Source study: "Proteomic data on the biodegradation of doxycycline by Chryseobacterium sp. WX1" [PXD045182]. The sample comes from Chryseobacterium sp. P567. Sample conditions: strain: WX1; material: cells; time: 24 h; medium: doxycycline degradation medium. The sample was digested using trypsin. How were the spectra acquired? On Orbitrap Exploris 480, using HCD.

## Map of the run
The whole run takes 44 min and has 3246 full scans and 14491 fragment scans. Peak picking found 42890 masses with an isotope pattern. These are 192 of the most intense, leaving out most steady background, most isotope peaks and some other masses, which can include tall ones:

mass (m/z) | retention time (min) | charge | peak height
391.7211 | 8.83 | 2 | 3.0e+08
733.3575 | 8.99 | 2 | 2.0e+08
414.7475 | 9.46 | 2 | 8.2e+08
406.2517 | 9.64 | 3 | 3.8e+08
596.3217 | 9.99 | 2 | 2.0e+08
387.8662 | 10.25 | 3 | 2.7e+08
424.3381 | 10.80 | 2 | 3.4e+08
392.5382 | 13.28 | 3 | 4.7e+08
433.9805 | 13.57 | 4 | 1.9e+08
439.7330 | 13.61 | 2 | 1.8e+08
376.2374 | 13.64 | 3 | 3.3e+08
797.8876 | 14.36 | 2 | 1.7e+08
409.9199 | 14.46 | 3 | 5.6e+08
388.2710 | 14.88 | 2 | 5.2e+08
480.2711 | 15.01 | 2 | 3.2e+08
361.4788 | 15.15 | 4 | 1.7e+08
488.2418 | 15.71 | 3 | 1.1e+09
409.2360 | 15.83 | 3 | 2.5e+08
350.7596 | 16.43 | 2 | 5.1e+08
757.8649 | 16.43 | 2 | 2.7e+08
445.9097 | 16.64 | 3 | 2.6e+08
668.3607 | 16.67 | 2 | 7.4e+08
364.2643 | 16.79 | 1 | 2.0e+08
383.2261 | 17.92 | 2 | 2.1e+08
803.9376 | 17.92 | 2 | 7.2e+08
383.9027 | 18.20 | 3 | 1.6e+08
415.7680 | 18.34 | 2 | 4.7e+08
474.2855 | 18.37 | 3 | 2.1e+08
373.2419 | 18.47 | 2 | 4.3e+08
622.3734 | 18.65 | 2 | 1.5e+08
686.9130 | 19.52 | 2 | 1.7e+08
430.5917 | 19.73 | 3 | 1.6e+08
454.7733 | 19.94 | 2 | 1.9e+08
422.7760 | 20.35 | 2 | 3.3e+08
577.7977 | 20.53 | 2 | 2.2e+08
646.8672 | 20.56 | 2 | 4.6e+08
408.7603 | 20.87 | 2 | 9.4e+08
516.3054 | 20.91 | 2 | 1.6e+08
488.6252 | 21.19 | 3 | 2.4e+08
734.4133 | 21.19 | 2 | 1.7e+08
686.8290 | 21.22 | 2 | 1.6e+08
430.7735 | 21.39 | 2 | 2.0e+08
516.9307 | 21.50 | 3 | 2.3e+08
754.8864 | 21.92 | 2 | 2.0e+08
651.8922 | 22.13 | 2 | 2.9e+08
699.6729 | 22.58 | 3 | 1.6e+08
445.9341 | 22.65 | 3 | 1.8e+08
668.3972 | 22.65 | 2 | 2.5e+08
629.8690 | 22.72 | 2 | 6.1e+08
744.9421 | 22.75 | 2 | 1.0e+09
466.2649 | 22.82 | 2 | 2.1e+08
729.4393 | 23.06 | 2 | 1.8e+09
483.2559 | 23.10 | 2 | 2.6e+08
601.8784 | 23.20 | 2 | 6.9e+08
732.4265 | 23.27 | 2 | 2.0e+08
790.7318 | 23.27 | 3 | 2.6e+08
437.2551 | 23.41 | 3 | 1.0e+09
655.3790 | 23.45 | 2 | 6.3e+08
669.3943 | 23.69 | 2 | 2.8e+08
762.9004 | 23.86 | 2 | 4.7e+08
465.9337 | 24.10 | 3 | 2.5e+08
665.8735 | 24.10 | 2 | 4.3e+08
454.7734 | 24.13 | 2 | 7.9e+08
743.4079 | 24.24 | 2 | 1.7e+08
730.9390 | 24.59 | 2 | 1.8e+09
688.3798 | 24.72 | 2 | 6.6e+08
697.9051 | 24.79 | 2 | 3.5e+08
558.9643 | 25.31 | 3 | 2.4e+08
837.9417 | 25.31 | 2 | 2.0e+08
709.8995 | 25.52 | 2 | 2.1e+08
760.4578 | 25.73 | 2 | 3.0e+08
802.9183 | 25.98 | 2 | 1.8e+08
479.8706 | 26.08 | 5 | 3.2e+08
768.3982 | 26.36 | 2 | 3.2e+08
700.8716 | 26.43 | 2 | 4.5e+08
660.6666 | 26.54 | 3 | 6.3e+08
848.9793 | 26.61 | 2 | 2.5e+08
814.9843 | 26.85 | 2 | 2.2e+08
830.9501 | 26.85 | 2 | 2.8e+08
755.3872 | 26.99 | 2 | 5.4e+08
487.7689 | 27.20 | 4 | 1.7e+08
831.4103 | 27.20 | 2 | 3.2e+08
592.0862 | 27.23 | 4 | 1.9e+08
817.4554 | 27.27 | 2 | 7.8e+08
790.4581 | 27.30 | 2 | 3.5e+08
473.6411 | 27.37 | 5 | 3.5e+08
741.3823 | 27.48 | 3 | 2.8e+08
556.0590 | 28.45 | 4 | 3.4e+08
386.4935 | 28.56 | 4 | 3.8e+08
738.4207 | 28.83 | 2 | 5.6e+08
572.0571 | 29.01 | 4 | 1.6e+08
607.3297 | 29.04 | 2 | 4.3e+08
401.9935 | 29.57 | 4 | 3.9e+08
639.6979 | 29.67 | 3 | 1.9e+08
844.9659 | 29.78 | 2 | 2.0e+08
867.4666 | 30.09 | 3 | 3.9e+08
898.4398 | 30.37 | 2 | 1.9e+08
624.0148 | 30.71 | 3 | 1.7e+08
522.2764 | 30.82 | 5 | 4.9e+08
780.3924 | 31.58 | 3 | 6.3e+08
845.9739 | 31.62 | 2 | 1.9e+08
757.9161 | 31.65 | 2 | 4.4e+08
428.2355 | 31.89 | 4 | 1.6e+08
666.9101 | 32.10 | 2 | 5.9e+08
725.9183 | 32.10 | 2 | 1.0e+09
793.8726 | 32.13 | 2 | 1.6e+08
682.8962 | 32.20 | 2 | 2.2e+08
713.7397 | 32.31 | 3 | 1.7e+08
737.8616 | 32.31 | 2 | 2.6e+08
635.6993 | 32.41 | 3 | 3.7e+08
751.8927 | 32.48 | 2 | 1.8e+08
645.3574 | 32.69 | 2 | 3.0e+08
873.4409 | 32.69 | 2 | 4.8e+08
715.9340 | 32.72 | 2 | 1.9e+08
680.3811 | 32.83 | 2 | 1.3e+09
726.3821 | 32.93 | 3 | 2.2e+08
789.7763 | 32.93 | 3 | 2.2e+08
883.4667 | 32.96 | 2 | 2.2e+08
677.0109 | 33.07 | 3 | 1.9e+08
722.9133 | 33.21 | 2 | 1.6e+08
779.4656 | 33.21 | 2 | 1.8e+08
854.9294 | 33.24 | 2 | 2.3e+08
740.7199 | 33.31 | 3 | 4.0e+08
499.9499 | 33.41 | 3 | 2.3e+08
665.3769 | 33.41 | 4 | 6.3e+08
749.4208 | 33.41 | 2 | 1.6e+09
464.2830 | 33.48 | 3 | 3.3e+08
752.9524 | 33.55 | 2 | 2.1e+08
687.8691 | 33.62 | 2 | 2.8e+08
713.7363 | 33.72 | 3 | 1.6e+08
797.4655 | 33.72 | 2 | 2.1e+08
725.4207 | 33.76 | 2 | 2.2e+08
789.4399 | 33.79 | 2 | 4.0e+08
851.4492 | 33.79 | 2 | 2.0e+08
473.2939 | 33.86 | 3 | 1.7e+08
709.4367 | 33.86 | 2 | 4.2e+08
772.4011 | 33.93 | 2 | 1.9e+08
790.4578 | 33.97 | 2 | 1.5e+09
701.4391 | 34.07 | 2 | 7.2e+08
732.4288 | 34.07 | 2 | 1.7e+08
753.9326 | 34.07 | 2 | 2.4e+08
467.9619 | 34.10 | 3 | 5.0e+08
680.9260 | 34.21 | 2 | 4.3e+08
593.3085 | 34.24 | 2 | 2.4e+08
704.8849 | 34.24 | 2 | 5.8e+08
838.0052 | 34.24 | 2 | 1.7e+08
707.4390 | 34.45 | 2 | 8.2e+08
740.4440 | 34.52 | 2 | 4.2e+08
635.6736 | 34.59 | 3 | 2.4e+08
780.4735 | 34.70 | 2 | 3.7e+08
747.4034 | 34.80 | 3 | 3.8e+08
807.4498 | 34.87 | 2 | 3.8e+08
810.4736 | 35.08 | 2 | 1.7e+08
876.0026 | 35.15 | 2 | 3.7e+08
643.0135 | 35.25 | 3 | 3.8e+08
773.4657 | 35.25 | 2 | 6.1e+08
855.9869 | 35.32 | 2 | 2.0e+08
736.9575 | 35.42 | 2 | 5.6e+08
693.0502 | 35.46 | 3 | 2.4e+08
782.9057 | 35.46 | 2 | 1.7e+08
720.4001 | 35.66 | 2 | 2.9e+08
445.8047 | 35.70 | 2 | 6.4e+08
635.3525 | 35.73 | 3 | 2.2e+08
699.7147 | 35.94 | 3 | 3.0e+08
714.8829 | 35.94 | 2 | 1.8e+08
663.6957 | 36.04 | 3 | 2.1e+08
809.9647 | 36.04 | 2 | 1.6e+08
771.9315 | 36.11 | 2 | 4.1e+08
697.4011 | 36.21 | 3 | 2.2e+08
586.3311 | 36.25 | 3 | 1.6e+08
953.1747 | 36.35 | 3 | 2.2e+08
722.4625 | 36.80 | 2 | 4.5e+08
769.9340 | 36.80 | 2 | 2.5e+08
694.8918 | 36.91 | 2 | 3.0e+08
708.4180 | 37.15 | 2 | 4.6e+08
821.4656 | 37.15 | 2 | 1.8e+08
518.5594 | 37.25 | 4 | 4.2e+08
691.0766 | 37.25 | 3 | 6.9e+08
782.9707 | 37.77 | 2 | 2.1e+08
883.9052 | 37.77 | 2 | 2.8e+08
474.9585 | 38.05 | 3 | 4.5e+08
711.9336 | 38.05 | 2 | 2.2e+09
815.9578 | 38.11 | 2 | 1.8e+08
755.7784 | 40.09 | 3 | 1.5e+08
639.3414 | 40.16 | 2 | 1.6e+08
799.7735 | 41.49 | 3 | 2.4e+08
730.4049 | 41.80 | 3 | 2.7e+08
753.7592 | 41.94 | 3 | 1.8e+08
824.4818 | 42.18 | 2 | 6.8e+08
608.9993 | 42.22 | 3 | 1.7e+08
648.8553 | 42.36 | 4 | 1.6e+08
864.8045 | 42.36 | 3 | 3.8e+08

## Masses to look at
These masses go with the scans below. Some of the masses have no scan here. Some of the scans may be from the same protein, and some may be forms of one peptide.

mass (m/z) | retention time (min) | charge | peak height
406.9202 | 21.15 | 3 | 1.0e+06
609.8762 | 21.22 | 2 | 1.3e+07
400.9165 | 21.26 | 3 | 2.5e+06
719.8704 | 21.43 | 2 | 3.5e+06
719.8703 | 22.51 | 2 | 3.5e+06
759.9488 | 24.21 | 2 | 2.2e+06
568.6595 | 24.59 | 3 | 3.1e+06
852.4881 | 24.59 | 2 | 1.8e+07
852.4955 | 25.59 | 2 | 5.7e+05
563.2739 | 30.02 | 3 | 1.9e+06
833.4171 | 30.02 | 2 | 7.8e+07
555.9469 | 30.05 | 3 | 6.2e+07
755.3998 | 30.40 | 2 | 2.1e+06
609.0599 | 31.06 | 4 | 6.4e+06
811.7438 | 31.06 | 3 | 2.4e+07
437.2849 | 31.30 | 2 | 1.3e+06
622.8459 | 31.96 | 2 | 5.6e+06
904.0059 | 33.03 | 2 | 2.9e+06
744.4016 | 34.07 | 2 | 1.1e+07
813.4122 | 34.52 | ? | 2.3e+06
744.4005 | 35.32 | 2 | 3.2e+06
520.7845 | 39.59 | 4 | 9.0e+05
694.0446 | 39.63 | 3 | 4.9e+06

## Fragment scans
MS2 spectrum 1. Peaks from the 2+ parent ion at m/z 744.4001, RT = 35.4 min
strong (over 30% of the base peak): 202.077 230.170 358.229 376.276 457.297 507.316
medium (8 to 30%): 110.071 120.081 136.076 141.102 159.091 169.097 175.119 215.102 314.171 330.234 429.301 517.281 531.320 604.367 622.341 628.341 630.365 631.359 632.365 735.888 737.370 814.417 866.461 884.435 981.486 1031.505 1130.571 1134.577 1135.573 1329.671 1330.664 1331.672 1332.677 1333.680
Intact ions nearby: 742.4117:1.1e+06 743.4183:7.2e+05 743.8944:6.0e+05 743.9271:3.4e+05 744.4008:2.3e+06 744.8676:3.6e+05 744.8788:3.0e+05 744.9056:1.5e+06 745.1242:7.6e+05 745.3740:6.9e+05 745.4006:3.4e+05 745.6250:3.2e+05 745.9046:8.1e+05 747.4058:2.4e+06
Labelled peaks:
376.276: y1
507.316: y2
622.341: y3
737.370: y4
884.435: y5
1031.505: y6
1130.571: y7
358.229: b1
457.297: b2
604.367: b3
866.461: b5
981.486: b6
330.234: a1
429.301: a2
735.888: parent-NH3²⁺
120.081: F immonium
230.170: intact tag
Peptide: [+229.1629]-QVFFN[+0.9840]DMK[+229.1629]
Est. probability: 0.99
Protein: Acyl-CoA dehydrogenase (EG352_02210, A0A5R9PM26, Chryseobacterium indologenes)

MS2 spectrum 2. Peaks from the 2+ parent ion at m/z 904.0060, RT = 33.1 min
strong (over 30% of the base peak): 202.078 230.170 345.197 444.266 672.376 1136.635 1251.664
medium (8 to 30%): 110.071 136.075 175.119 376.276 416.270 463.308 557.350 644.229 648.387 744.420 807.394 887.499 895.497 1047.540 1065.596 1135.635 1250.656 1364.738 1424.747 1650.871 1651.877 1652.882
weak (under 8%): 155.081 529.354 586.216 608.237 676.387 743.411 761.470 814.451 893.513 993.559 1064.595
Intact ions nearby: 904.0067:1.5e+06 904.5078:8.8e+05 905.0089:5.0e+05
Labelled peaks:
376.276: y1
463.308: y2
648.387: y4
761.470: y5
993.559: y7
1064.595: y8
1135.635: y9
1250.656: y10
345.197: b1
444.266: b2
557.350: b3
672.376: b4
743.411: b5
814.451: b6
416.270: a2
529.354: a3
895.497: parent-NH3²⁺
230.170: intact tag
1065.596: y8 M+1
Peptide: [+229.1629]-DVIN[+0.9840]AATMIGQSK[+229.1629]
Est. probability: 0.99
Protein: L-glutamate gamma-semialdehyde dehydrogenase (pruA, A0A1Z3W2Z1, Chryseobacterium indologenes)

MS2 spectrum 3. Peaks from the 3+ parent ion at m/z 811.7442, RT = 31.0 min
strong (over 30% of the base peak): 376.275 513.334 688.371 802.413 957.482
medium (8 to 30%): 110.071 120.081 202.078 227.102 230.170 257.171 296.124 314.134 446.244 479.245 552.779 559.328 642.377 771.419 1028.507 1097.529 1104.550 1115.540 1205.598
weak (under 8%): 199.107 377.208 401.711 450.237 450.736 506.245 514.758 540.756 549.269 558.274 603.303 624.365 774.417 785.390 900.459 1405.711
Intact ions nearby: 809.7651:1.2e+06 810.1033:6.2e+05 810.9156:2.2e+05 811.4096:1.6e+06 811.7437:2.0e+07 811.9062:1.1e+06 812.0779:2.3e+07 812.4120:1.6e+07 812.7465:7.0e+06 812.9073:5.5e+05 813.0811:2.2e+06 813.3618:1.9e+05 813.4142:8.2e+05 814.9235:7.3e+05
Labelled peaks:
376.275: y1
513.334: y2
257.171: y2²⁺
642.377: y3
771.419: y4
900.459: y5
450.736: y5²⁺
957.482: y6
479.245: y6²⁺
1104.550: y7
552.779: y7²⁺
1205.598: y8
603.303: y8²⁺
1405.711: y10
446.244: b2
559.328: b3
688.371: b4
802.413: b5
1028.507: b7
1115.540: b8
624.365: y3-H2O
377.208: y4-H2O²⁺
785.390: b5-NH3
1097.529: b8-H2O
774.417: a5
199.107: int(PE-CO)
227.102: int(PE)
296.124: int(PES-H2O)
314.134: int(PES)
110.071: H immonium
120.081: F immonium
230.170: intact tag
Peptide: [+229.1629]-SELENPESLTFGEEEHK[+229.1629]
Est. probability: 0.99
Protein: Acyl-CoA dehydrogenase (EG352_02210, A0A5R9PM26, Chryseobacterium indologenes)

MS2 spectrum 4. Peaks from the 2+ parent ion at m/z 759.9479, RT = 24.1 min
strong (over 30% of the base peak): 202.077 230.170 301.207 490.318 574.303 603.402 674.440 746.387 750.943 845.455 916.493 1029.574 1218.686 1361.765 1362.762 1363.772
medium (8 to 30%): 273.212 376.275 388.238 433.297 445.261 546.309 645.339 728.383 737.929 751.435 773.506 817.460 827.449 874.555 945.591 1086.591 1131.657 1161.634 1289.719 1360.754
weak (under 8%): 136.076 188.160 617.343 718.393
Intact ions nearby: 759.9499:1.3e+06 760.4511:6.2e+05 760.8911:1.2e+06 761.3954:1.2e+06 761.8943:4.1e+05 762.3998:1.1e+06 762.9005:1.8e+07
Labelled peaks:
376.275: y1
433.297: y2
490.318: y3
603.402: y4
674.440: y5
773.506: y6
874.555: y7
945.591: y8
1131.657: y10
1218.686: y11
301.207: b1
388.238: b2
445.261: b3
574.303: b4
645.339: b5
746.387: b6
845.455: b7
916.493: b8
1029.574: b9
1086.591: b10
728.383: b6-H2O
827.449: b7-H2O
273.212: a1
546.309: a4
617.343: a5
718.393: a6
817.460: a7
750.943: parent-H2O²⁺
751.435: parent-NH3²⁺
230.170: intact tag
Peptide: [+229.1629]-ASGEATVAIGGK[+229.1629]
Est. probability: 0.99
Protein: L-glutamate gamma-semialdehyde dehydrogenase (pruA, A0A1Z3W2Z1, Chryseobacterium indologenes)

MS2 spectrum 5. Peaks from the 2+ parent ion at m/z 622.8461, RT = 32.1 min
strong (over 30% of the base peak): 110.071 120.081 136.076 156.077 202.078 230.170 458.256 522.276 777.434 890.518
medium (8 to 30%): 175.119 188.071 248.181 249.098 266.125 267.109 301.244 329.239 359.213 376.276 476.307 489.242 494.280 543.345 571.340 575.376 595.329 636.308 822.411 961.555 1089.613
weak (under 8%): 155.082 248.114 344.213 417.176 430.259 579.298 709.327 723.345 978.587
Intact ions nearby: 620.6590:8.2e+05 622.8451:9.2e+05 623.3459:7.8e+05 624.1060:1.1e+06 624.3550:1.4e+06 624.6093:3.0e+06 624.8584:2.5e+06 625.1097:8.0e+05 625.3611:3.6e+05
Labelled peaks:
156.077: y1
329.239: b1
476.307: b2
575.376: b3
777.434: b5
890.518: b6
961.555: b7
1089.613: b8
266.125: y2-H2O
267.109: y2-NH3
301.244: a1
110.071: H immonium
120.081: F immonium
230.170: intact tag
Peptide: [+229.1629]-VFVSDLAQH
Est. probability: 0.99
Protein: Acyl-CoA dehydrogenase (EG352_02210, A0A5R9PM26, Chryseobacterium indologenes)

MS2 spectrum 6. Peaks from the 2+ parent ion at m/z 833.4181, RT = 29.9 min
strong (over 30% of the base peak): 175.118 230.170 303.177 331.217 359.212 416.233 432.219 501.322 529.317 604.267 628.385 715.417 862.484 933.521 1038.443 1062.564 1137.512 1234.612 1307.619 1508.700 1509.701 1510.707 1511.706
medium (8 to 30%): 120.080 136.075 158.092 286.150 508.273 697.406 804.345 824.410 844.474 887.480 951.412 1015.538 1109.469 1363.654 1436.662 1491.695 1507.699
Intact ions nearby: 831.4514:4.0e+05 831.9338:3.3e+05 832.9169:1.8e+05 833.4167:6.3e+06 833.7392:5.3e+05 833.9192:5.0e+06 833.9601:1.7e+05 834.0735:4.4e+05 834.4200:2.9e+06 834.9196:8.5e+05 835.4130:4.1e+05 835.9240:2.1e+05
Labelled peaks:
175.118: y1
303.177: y2
432.219: y3
604.267: y5
804.345: y7
951.412: y8
1038.443: y9
1137.512: y10
1307.619: y12
359.212: b1
416.233: b2
529.317: b3
628.385: b4
715.417: b5
862.484: b6
933.521: b7
1062.564: b8
1234.612: b10
1363.654: b11
158.092: y1-NH3
286.150: y2-NH3
697.406: b5-H2O
844.474: b6-H2O
331.217: a1
501.322: a3
824.410: parent-H2O²⁺
120.080: F immonium
230.170: intact tag
Peptide: [+229.1629]-EGIVSFAEGDEQR
Est. probability: 0.99
Protein: Acyl-CoA dehydrogenase (EG352_02210, A0A5R9PM26, Chryseobacterium indologenes)

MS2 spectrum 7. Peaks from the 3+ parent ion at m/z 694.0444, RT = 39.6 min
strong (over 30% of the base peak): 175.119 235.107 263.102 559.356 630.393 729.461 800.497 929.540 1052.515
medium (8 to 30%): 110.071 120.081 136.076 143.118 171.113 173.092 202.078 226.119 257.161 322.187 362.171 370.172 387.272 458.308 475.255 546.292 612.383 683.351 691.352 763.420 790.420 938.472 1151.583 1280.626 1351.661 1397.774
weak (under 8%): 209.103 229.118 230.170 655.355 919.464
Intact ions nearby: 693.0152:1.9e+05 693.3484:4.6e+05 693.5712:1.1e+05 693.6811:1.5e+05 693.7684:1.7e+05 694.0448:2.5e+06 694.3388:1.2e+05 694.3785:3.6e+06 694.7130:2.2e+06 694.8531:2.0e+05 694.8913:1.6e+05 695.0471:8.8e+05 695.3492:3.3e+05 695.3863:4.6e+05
Labelled peaks:
175.119: y1
387.272: y3
458.308: y4
559.356: y5
630.393: y6
729.461: y7
800.497: y8
929.540: y9
1397.774: y14
263.102: b2
362.171: b3
475.255: b4
546.292: b5
683.351: b6
938.472: b9
1052.515: b10
1151.583: b11
1280.626: b12
1351.661: b13
257.161: y2-NH3
612.383: y6-H2O
235.107: a2
655.355: a6
143.118: int(AV-CO)
171.113: int(AV)
173.092: int(AT)
209.103: int(AH)
229.118: int(VE)
322.187: int(IAH)
370.172: int(PSAN)
110.071: H immonium
120.081: F immonium
Peptide: DFVIAHPSANVEAVATALVR
Est. probability: 0.99
Protein: L-glutamate gamma-semialdehyde dehydrogenase (pruA, A0A1Z3W2Z1, Chryseobacterium indologenes)

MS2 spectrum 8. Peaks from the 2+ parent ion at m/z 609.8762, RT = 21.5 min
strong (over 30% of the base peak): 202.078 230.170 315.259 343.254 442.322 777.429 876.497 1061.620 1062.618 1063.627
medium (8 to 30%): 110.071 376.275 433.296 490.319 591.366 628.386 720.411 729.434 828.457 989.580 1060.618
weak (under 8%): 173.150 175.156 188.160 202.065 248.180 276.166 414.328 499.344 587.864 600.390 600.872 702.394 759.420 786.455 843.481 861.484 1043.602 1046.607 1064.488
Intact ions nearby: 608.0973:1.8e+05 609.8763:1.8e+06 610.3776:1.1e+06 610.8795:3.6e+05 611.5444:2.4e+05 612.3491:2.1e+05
Labelled peaks:
376.275: y1
433.296: y2
490.319: y3
591.366: y4
720.411: y5
777.429: y6
876.497: y7
343.254: b1
442.322: b2
499.344: b3
628.386: b4
729.434: b5
786.455: b6
843.481: b7
702.394: y5-H2O
759.420: y6-H2O
315.259: a1
414.328: a2
600.390: a4
600.872: parent-H2O²⁺
230.170: intact tag
Peptide: [+229.1629]-IVGETGGK[+229.1629]
Est. probability: 0.99
Protein: L-glutamate gamma-semialdehyde dehydrogenase (pruA, A0A1Z3W2Z1, Chryseobacterium indologenes)

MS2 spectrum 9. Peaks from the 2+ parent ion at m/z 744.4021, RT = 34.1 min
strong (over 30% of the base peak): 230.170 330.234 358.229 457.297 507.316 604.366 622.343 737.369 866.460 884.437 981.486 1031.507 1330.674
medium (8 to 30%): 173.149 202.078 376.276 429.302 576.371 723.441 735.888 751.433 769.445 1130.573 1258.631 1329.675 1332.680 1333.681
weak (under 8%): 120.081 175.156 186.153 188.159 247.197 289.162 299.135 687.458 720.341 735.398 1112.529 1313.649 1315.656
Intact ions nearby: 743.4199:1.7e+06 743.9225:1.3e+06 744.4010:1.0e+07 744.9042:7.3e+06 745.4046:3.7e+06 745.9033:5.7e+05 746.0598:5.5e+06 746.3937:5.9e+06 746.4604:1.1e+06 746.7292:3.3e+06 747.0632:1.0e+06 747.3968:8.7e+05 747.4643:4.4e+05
The same precursor as scan 1. The peaks in common include that scan's b6, y1, y2, y3, y4, y5, y6 and y7.
Labelled peaks:
376.276: y1
507.316: y2
622.343: y3
737.369: y4
884.437: y5
1031.507: y6
1130.573: y7
358.229: b1
457.297: b2
604.366: b3
751.433: b4
866.460: b5
981.486: b6
1112.529: b7
720.341: y4-NH3
330.234: a1
429.302: a2
576.371: a3
723.441: a4
735.398: parent-H2O²⁺
735.888: parent-NH3²⁺
120.081: F immonium
230.170: intact tag
Peptide: [+229.1629]-QVFFN[+0.9840]DMK[+229.1629]
Est. probability: 0.99
Protein: Acyl-CoA dehydrogenase (EG352_02210, A0A5R9PM26, Chryseobacterium indologenes)

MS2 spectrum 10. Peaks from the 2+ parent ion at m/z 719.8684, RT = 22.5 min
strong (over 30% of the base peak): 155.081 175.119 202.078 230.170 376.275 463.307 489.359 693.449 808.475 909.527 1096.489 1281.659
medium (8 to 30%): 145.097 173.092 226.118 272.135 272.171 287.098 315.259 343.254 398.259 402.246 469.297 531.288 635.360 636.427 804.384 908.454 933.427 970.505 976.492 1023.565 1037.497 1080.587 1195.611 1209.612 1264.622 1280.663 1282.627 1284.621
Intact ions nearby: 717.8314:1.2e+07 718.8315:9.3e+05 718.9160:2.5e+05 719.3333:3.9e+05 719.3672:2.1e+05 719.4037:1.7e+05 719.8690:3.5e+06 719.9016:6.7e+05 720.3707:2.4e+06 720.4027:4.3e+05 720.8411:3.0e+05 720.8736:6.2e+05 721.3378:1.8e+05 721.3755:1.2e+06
Labelled peaks:
175.119: y1
402.246: y3
531.288: y4
804.384: y7
933.427: y8
1096.489: y9
343.254: b1
635.360: b3
908.454: b6
1037.497: b7
1264.622: b9
272.135: y2-NH3
315.259: a1
230.170: intact tag
Peptide: [+229.1629]-IYEGTN[+0.9840]EINR
Est. probability: 0.90
Protein: Acyl-CoA dehydrogenase (EG352_02210, A0A5R9PM26, Chryseobacterium indologenes)

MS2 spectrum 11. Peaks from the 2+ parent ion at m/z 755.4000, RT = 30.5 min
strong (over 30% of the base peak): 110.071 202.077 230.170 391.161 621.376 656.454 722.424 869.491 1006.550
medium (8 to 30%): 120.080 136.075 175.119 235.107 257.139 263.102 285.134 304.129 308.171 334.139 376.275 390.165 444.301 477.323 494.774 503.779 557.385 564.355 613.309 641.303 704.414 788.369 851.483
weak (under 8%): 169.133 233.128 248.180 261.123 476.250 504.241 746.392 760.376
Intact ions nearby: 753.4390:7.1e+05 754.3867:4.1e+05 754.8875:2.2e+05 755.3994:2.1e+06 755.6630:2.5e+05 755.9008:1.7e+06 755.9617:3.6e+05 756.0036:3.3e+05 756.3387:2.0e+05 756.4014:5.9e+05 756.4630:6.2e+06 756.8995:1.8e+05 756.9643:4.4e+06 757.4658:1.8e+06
Labelled peaks:
376.275: y1
477.323: y2
564.355: y3
621.376: y4
722.424: y5
869.491: y6
1006.550: y7
503.779: y7²⁺
263.102: b2
334.139: b3
391.161: b4
504.241: b5
641.303: b6
788.369: b7
704.414: y5-H2O
851.483: y6-H2O
494.774: y7-H2O²⁺
235.107: a2
476.250: a5
613.309: a6
760.376: a7
746.392: parent-H2O²⁺
257.139: int(HF-CO)
285.134: int(HF)
308.171: int(GLH)
110.071: H immonium
120.080: F immonium
230.170: intact tag
Peptide: DFAGLHFTGSTK[+229.1629]
Est. probability: 0.99
Protein: L-glutamate gamma-semialdehyde dehydrogenase (pruA, A0A1Z3W2Z1, Chryseobacterium indologenes)

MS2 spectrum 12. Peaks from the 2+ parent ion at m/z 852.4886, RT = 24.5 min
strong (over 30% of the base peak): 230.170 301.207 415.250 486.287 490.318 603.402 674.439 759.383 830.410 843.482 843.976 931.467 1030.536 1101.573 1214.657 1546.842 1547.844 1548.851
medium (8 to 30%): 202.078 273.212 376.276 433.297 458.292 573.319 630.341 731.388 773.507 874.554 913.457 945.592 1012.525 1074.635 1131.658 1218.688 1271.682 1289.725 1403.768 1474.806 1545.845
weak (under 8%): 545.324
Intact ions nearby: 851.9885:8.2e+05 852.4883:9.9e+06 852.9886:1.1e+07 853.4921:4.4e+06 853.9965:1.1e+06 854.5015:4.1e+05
Against scan 4, this peptide measures about 185.08 Da heavier. Recurring here: scan 4's y3, y4, y5, y6, y7, y8, y10 and y11. Moved by the same mass: scan 4's b2 to 573.319 (b4 here), b3 to 630.341 (b5 here), b4 to 759.383 (b6 here), b6 to 931.467 (b8 here), b7 to 1030.536 (b9 here).
Labelled peaks:
376.276: y1
433.297: y2
490.318: y3
603.402: y4
674.439: y5
773.507: y6
874.554: y7
945.592: y8
1074.635: y9
1131.658: y10
1218.688: y11
1289.725: y12
1403.768: y13
301.207: b1
415.250: b2
486.287: b3
573.319: b4
630.341: b5
759.383: b6
931.467: b8
1030.536: b9
1101.573: b10
1214.657: b11
1271.682: b12
913.457: b8-H2O
1012.525: b9-H2O
273.212: a1
458.292: a3
545.324: a4
731.388: a6
843.482: parent-H2O²⁺
843.976: parent-NH3²⁺
230.170: intact tag
Peptide: [+229.1629]-ANASGEATVAIGGK[+229.1629]
Est. probability: 0.99
Protein: L-glutamate gamma-semialdehyde dehydrogenase (pruA, A0A1Z3W2Z1, Chryseobacterium indologenes)

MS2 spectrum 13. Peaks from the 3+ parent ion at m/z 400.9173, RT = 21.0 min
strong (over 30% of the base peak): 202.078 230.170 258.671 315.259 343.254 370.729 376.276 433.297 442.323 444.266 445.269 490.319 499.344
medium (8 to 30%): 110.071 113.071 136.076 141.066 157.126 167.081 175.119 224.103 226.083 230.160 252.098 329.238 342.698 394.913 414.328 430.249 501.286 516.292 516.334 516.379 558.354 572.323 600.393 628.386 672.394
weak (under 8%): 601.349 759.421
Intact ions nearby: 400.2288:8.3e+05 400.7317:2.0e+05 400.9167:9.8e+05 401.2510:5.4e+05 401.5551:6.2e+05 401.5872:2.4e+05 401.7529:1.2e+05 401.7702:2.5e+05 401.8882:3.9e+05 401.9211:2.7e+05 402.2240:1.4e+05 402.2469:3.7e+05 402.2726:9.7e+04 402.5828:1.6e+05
Compared with scan 8, this peptide measures about 18.01 Da lighter. Shared peaks include scan 8's b1, b2, b3, b4, y1, y2 and y3. Moved by the same mass: scan 8's y6 to 759.421.
Labelled peaks:
376.276: y1
433.297: y2
490.319: y3
759.421: y6
343.254: b1
442.323: b2
499.344: b3
628.386: b4
342.698: y5-H2O²⁺
315.259: a1
414.328: a2
600.393: a4
394.913: parent-H2O³⁺
113.071: int(T[-18.0106]G-CO)
141.066: int(T[-18.0106]G)
230.170: intact tag
Peptide: [+229.1629]-IVGET[-18.0106]GGK[+229.1629]
Est. probability: 0.90
Protein: L-glutamate gamma-semialdehyde dehydrogenase (pruA, A0A1Z3W2Z1, Chryseobacterium indologenes)

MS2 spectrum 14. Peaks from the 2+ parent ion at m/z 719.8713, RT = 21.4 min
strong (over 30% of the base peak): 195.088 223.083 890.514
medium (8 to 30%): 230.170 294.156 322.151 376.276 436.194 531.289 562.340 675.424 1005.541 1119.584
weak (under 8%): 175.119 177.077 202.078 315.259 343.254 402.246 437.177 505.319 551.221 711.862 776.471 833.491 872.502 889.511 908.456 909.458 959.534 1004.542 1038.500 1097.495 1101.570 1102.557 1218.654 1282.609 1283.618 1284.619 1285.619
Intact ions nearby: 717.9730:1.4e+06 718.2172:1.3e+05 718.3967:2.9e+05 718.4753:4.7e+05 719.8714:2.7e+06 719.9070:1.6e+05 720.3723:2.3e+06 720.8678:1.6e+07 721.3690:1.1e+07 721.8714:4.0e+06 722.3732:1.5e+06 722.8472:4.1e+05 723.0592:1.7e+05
Same precursor as scan 10. The peaks in common include scan 10's b1, b6, y1, y3 and y4.
Labelled peaks:
175.119: y1
402.246: y3
531.289: y4
343.254: b1
908.456: b6
315.259: a1
230.170: intact tag
Peptide: [+229.1629]-IYEGTN[+0.9840]EINR
Est. probability: 0.60
Protein: Acyl-CoA dehydrogenase (EG352_02210, A0A5R9PM26, Chryseobacterium indologenes), if the peptide is right

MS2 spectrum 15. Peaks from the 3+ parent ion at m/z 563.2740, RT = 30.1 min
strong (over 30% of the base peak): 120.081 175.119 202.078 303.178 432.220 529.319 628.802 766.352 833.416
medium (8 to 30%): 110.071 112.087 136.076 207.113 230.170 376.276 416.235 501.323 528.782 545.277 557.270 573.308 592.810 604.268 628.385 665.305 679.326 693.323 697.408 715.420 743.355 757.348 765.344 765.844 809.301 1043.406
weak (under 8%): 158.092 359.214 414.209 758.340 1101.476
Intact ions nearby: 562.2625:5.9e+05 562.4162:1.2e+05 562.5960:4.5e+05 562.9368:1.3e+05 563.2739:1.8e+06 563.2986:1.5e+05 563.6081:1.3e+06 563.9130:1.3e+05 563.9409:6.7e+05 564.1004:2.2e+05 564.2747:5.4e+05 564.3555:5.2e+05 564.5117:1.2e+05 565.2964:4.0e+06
Relative to scan 6, this peptide measures about 21.98 Da heavier. Shared peaks include that scan's b2, b3, b4, b5, y1, y2, y3 and y5.
Labelled peaks:
175.119: y1
303.178: y2
432.220: y3
604.268: y5
665.305: y12²⁺
359.214: b1
416.235: b2
529.319: b3
628.385: b4
715.420: b5
158.092: y1-NH3
414.209: y3-H2O
809.301: y7-NH3
1043.406: y9-NH3
697.408: b5-H2O
501.323: a3
557.270: parent-H2O³⁺
112.087: R-NH3 immonium
120.081: F immonium
230.170: intact tag
Peptide: [+229.1629]-EGIVSFAEGDEQR and a sodium ion in place of a proton (+21.982 Da), position not fixed by the fragments
Est. probability: 0.90
Protein: Acyl-CoA dehydrogenase (EG352_02210, A0A5R9PM26, Chryseobacterium indologenes)

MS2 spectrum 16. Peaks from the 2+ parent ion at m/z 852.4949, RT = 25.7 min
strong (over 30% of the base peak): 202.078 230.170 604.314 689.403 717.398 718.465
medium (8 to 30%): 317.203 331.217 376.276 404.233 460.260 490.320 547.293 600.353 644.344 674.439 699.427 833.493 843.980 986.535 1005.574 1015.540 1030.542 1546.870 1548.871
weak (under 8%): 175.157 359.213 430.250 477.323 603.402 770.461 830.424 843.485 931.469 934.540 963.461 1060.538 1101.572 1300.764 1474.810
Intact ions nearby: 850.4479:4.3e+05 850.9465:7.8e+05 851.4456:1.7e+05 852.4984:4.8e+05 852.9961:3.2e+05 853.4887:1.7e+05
The same precursor as scan 12. Recurring here: that scan's b8, b9, b10, y1, y3, y4 and y5.
Labelled peaks:
376.276: y1
490.320: y3
603.402: y4
674.439: y5
830.424: b7
931.469: b8
1030.542: b9
1101.572: b10
843.485: parent-H2O²⁺
843.980: parent-NH3²⁺
230.170: intact tag
Peptide: [+229.1629]-ANASGEATVAIGGK[+229.1629]
Est. probability: 0.70
Protein: L-glutamate gamma-semialdehyde dehydrogenase (pruA, A0A1Z3W2Z1, Chryseobacterium indologenes), if the peptide is right

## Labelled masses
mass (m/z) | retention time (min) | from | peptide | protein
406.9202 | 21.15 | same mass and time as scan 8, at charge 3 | [+229.1629]-IVGETGGK[+229.1629] | pruA
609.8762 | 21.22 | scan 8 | [+229.1629]-IVGETGGK[+229.1629] | pruA
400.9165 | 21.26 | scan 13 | [+229.1629]-IVGET[-18.0106]GGK[+229.1629] | pruA
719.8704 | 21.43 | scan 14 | [+229.1629]-IYEGTN[+0.9840]EINR (uncertain) | Acyl-CoA dehydrogenase (A0A5R9PM26), if the peptide is right
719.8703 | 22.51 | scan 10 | [+229.1629]-IYEGTN[+0.9840]EINR | Acyl-CoA dehydrogenase (A0A5R9PM26)
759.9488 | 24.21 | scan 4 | [+229.1629]-ASGEATVAIGGK[+229.1629] | pruA
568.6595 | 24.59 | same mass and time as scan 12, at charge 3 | [+229.1629]-ANASGEATVAIGGK[+229.1629] | pruA
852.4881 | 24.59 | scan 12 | [+229.1629]-ANASGEATVAIGGK[+229.1629] | pruA
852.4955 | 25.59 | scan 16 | [+229.1629]-ANASGEATVAIGGK[+229.1629] (uncertain) | pruA, if the peptide is right
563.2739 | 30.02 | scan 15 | [+229.1629]-EGIVSFAEGDEQR and a sodium ion in place of a proton (+21.982 Da), position not fixed by the fragments | Acyl-CoA dehydrogenase (A0A5R9PM26)
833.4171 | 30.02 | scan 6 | [+229.1629]-EGIVSFAEGDEQR | Acyl-CoA dehydrogenase (A0A5R9PM26)
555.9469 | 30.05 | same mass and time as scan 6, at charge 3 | [+229.1629]-EGIVSFAEGDEQR | Acyl-CoA dehydrogenase (A0A5R9PM26)
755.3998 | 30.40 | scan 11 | DFAGLHFTGSTK[+229.1629] | pruA
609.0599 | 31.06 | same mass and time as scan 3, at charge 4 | [+229.1629]-SELENPESLTFGEEEHK[+229.1629] | Acyl-CoA dehydrogenase (A0A5R9PM26)
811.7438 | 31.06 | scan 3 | [+229.1629]-SELENPESLTFGEEEHK[+229.1629] | Acyl-CoA dehydrogenase (A0A5R9PM26)
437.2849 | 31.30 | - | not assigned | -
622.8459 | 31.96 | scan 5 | [+229.1629]-VFVSDLAQH | Acyl-CoA dehydrogenase (A0A5R9PM26)
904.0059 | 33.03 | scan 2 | [+229.1629]-DVIN[+0.9840]AATMIGQSK[+229.1629] | pruA
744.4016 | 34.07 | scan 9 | [+229.1629]-QVFFN[+0.9840]DMK[+229.1629] | Acyl-CoA dehydrogenase (A0A5R9PM26)
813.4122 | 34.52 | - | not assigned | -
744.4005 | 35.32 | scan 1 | [+229.1629]-QVFFN[+0.9840]DMK[+229.1629] | Acyl-CoA dehydrogenase (A0A5R9PM26)
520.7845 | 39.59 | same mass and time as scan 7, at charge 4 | DFVIAHPSANVEAVATALVR | pruA
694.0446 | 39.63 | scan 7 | DFVIAHPSANVEAVATALVR | pruA

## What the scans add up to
- Scans 1, 3, 5, 6, 9, 10 and 15: 5 peptides of Acyl-CoA dehydrogenase (EG352_02210, A0A5R9PM26, Chryseobacterium indologenes). These scans cover residues 209-225, 235-242, 364-372, 404-413 and 544-556 of its 591 residues. Scan 14 may belong here too.
- Scans 2, 4, 7, 8, 11, 12 and 13: 6 peptides of L-glutamate gamma-semialdehyde dehydrogenase (pruA, A0A1Z3W2Z1, Chryseobacterium indologenes). These scans cover residues 120-132, 257-268, 290-317 and 385-398 of its 541 residues. Scan 16 may belong here too.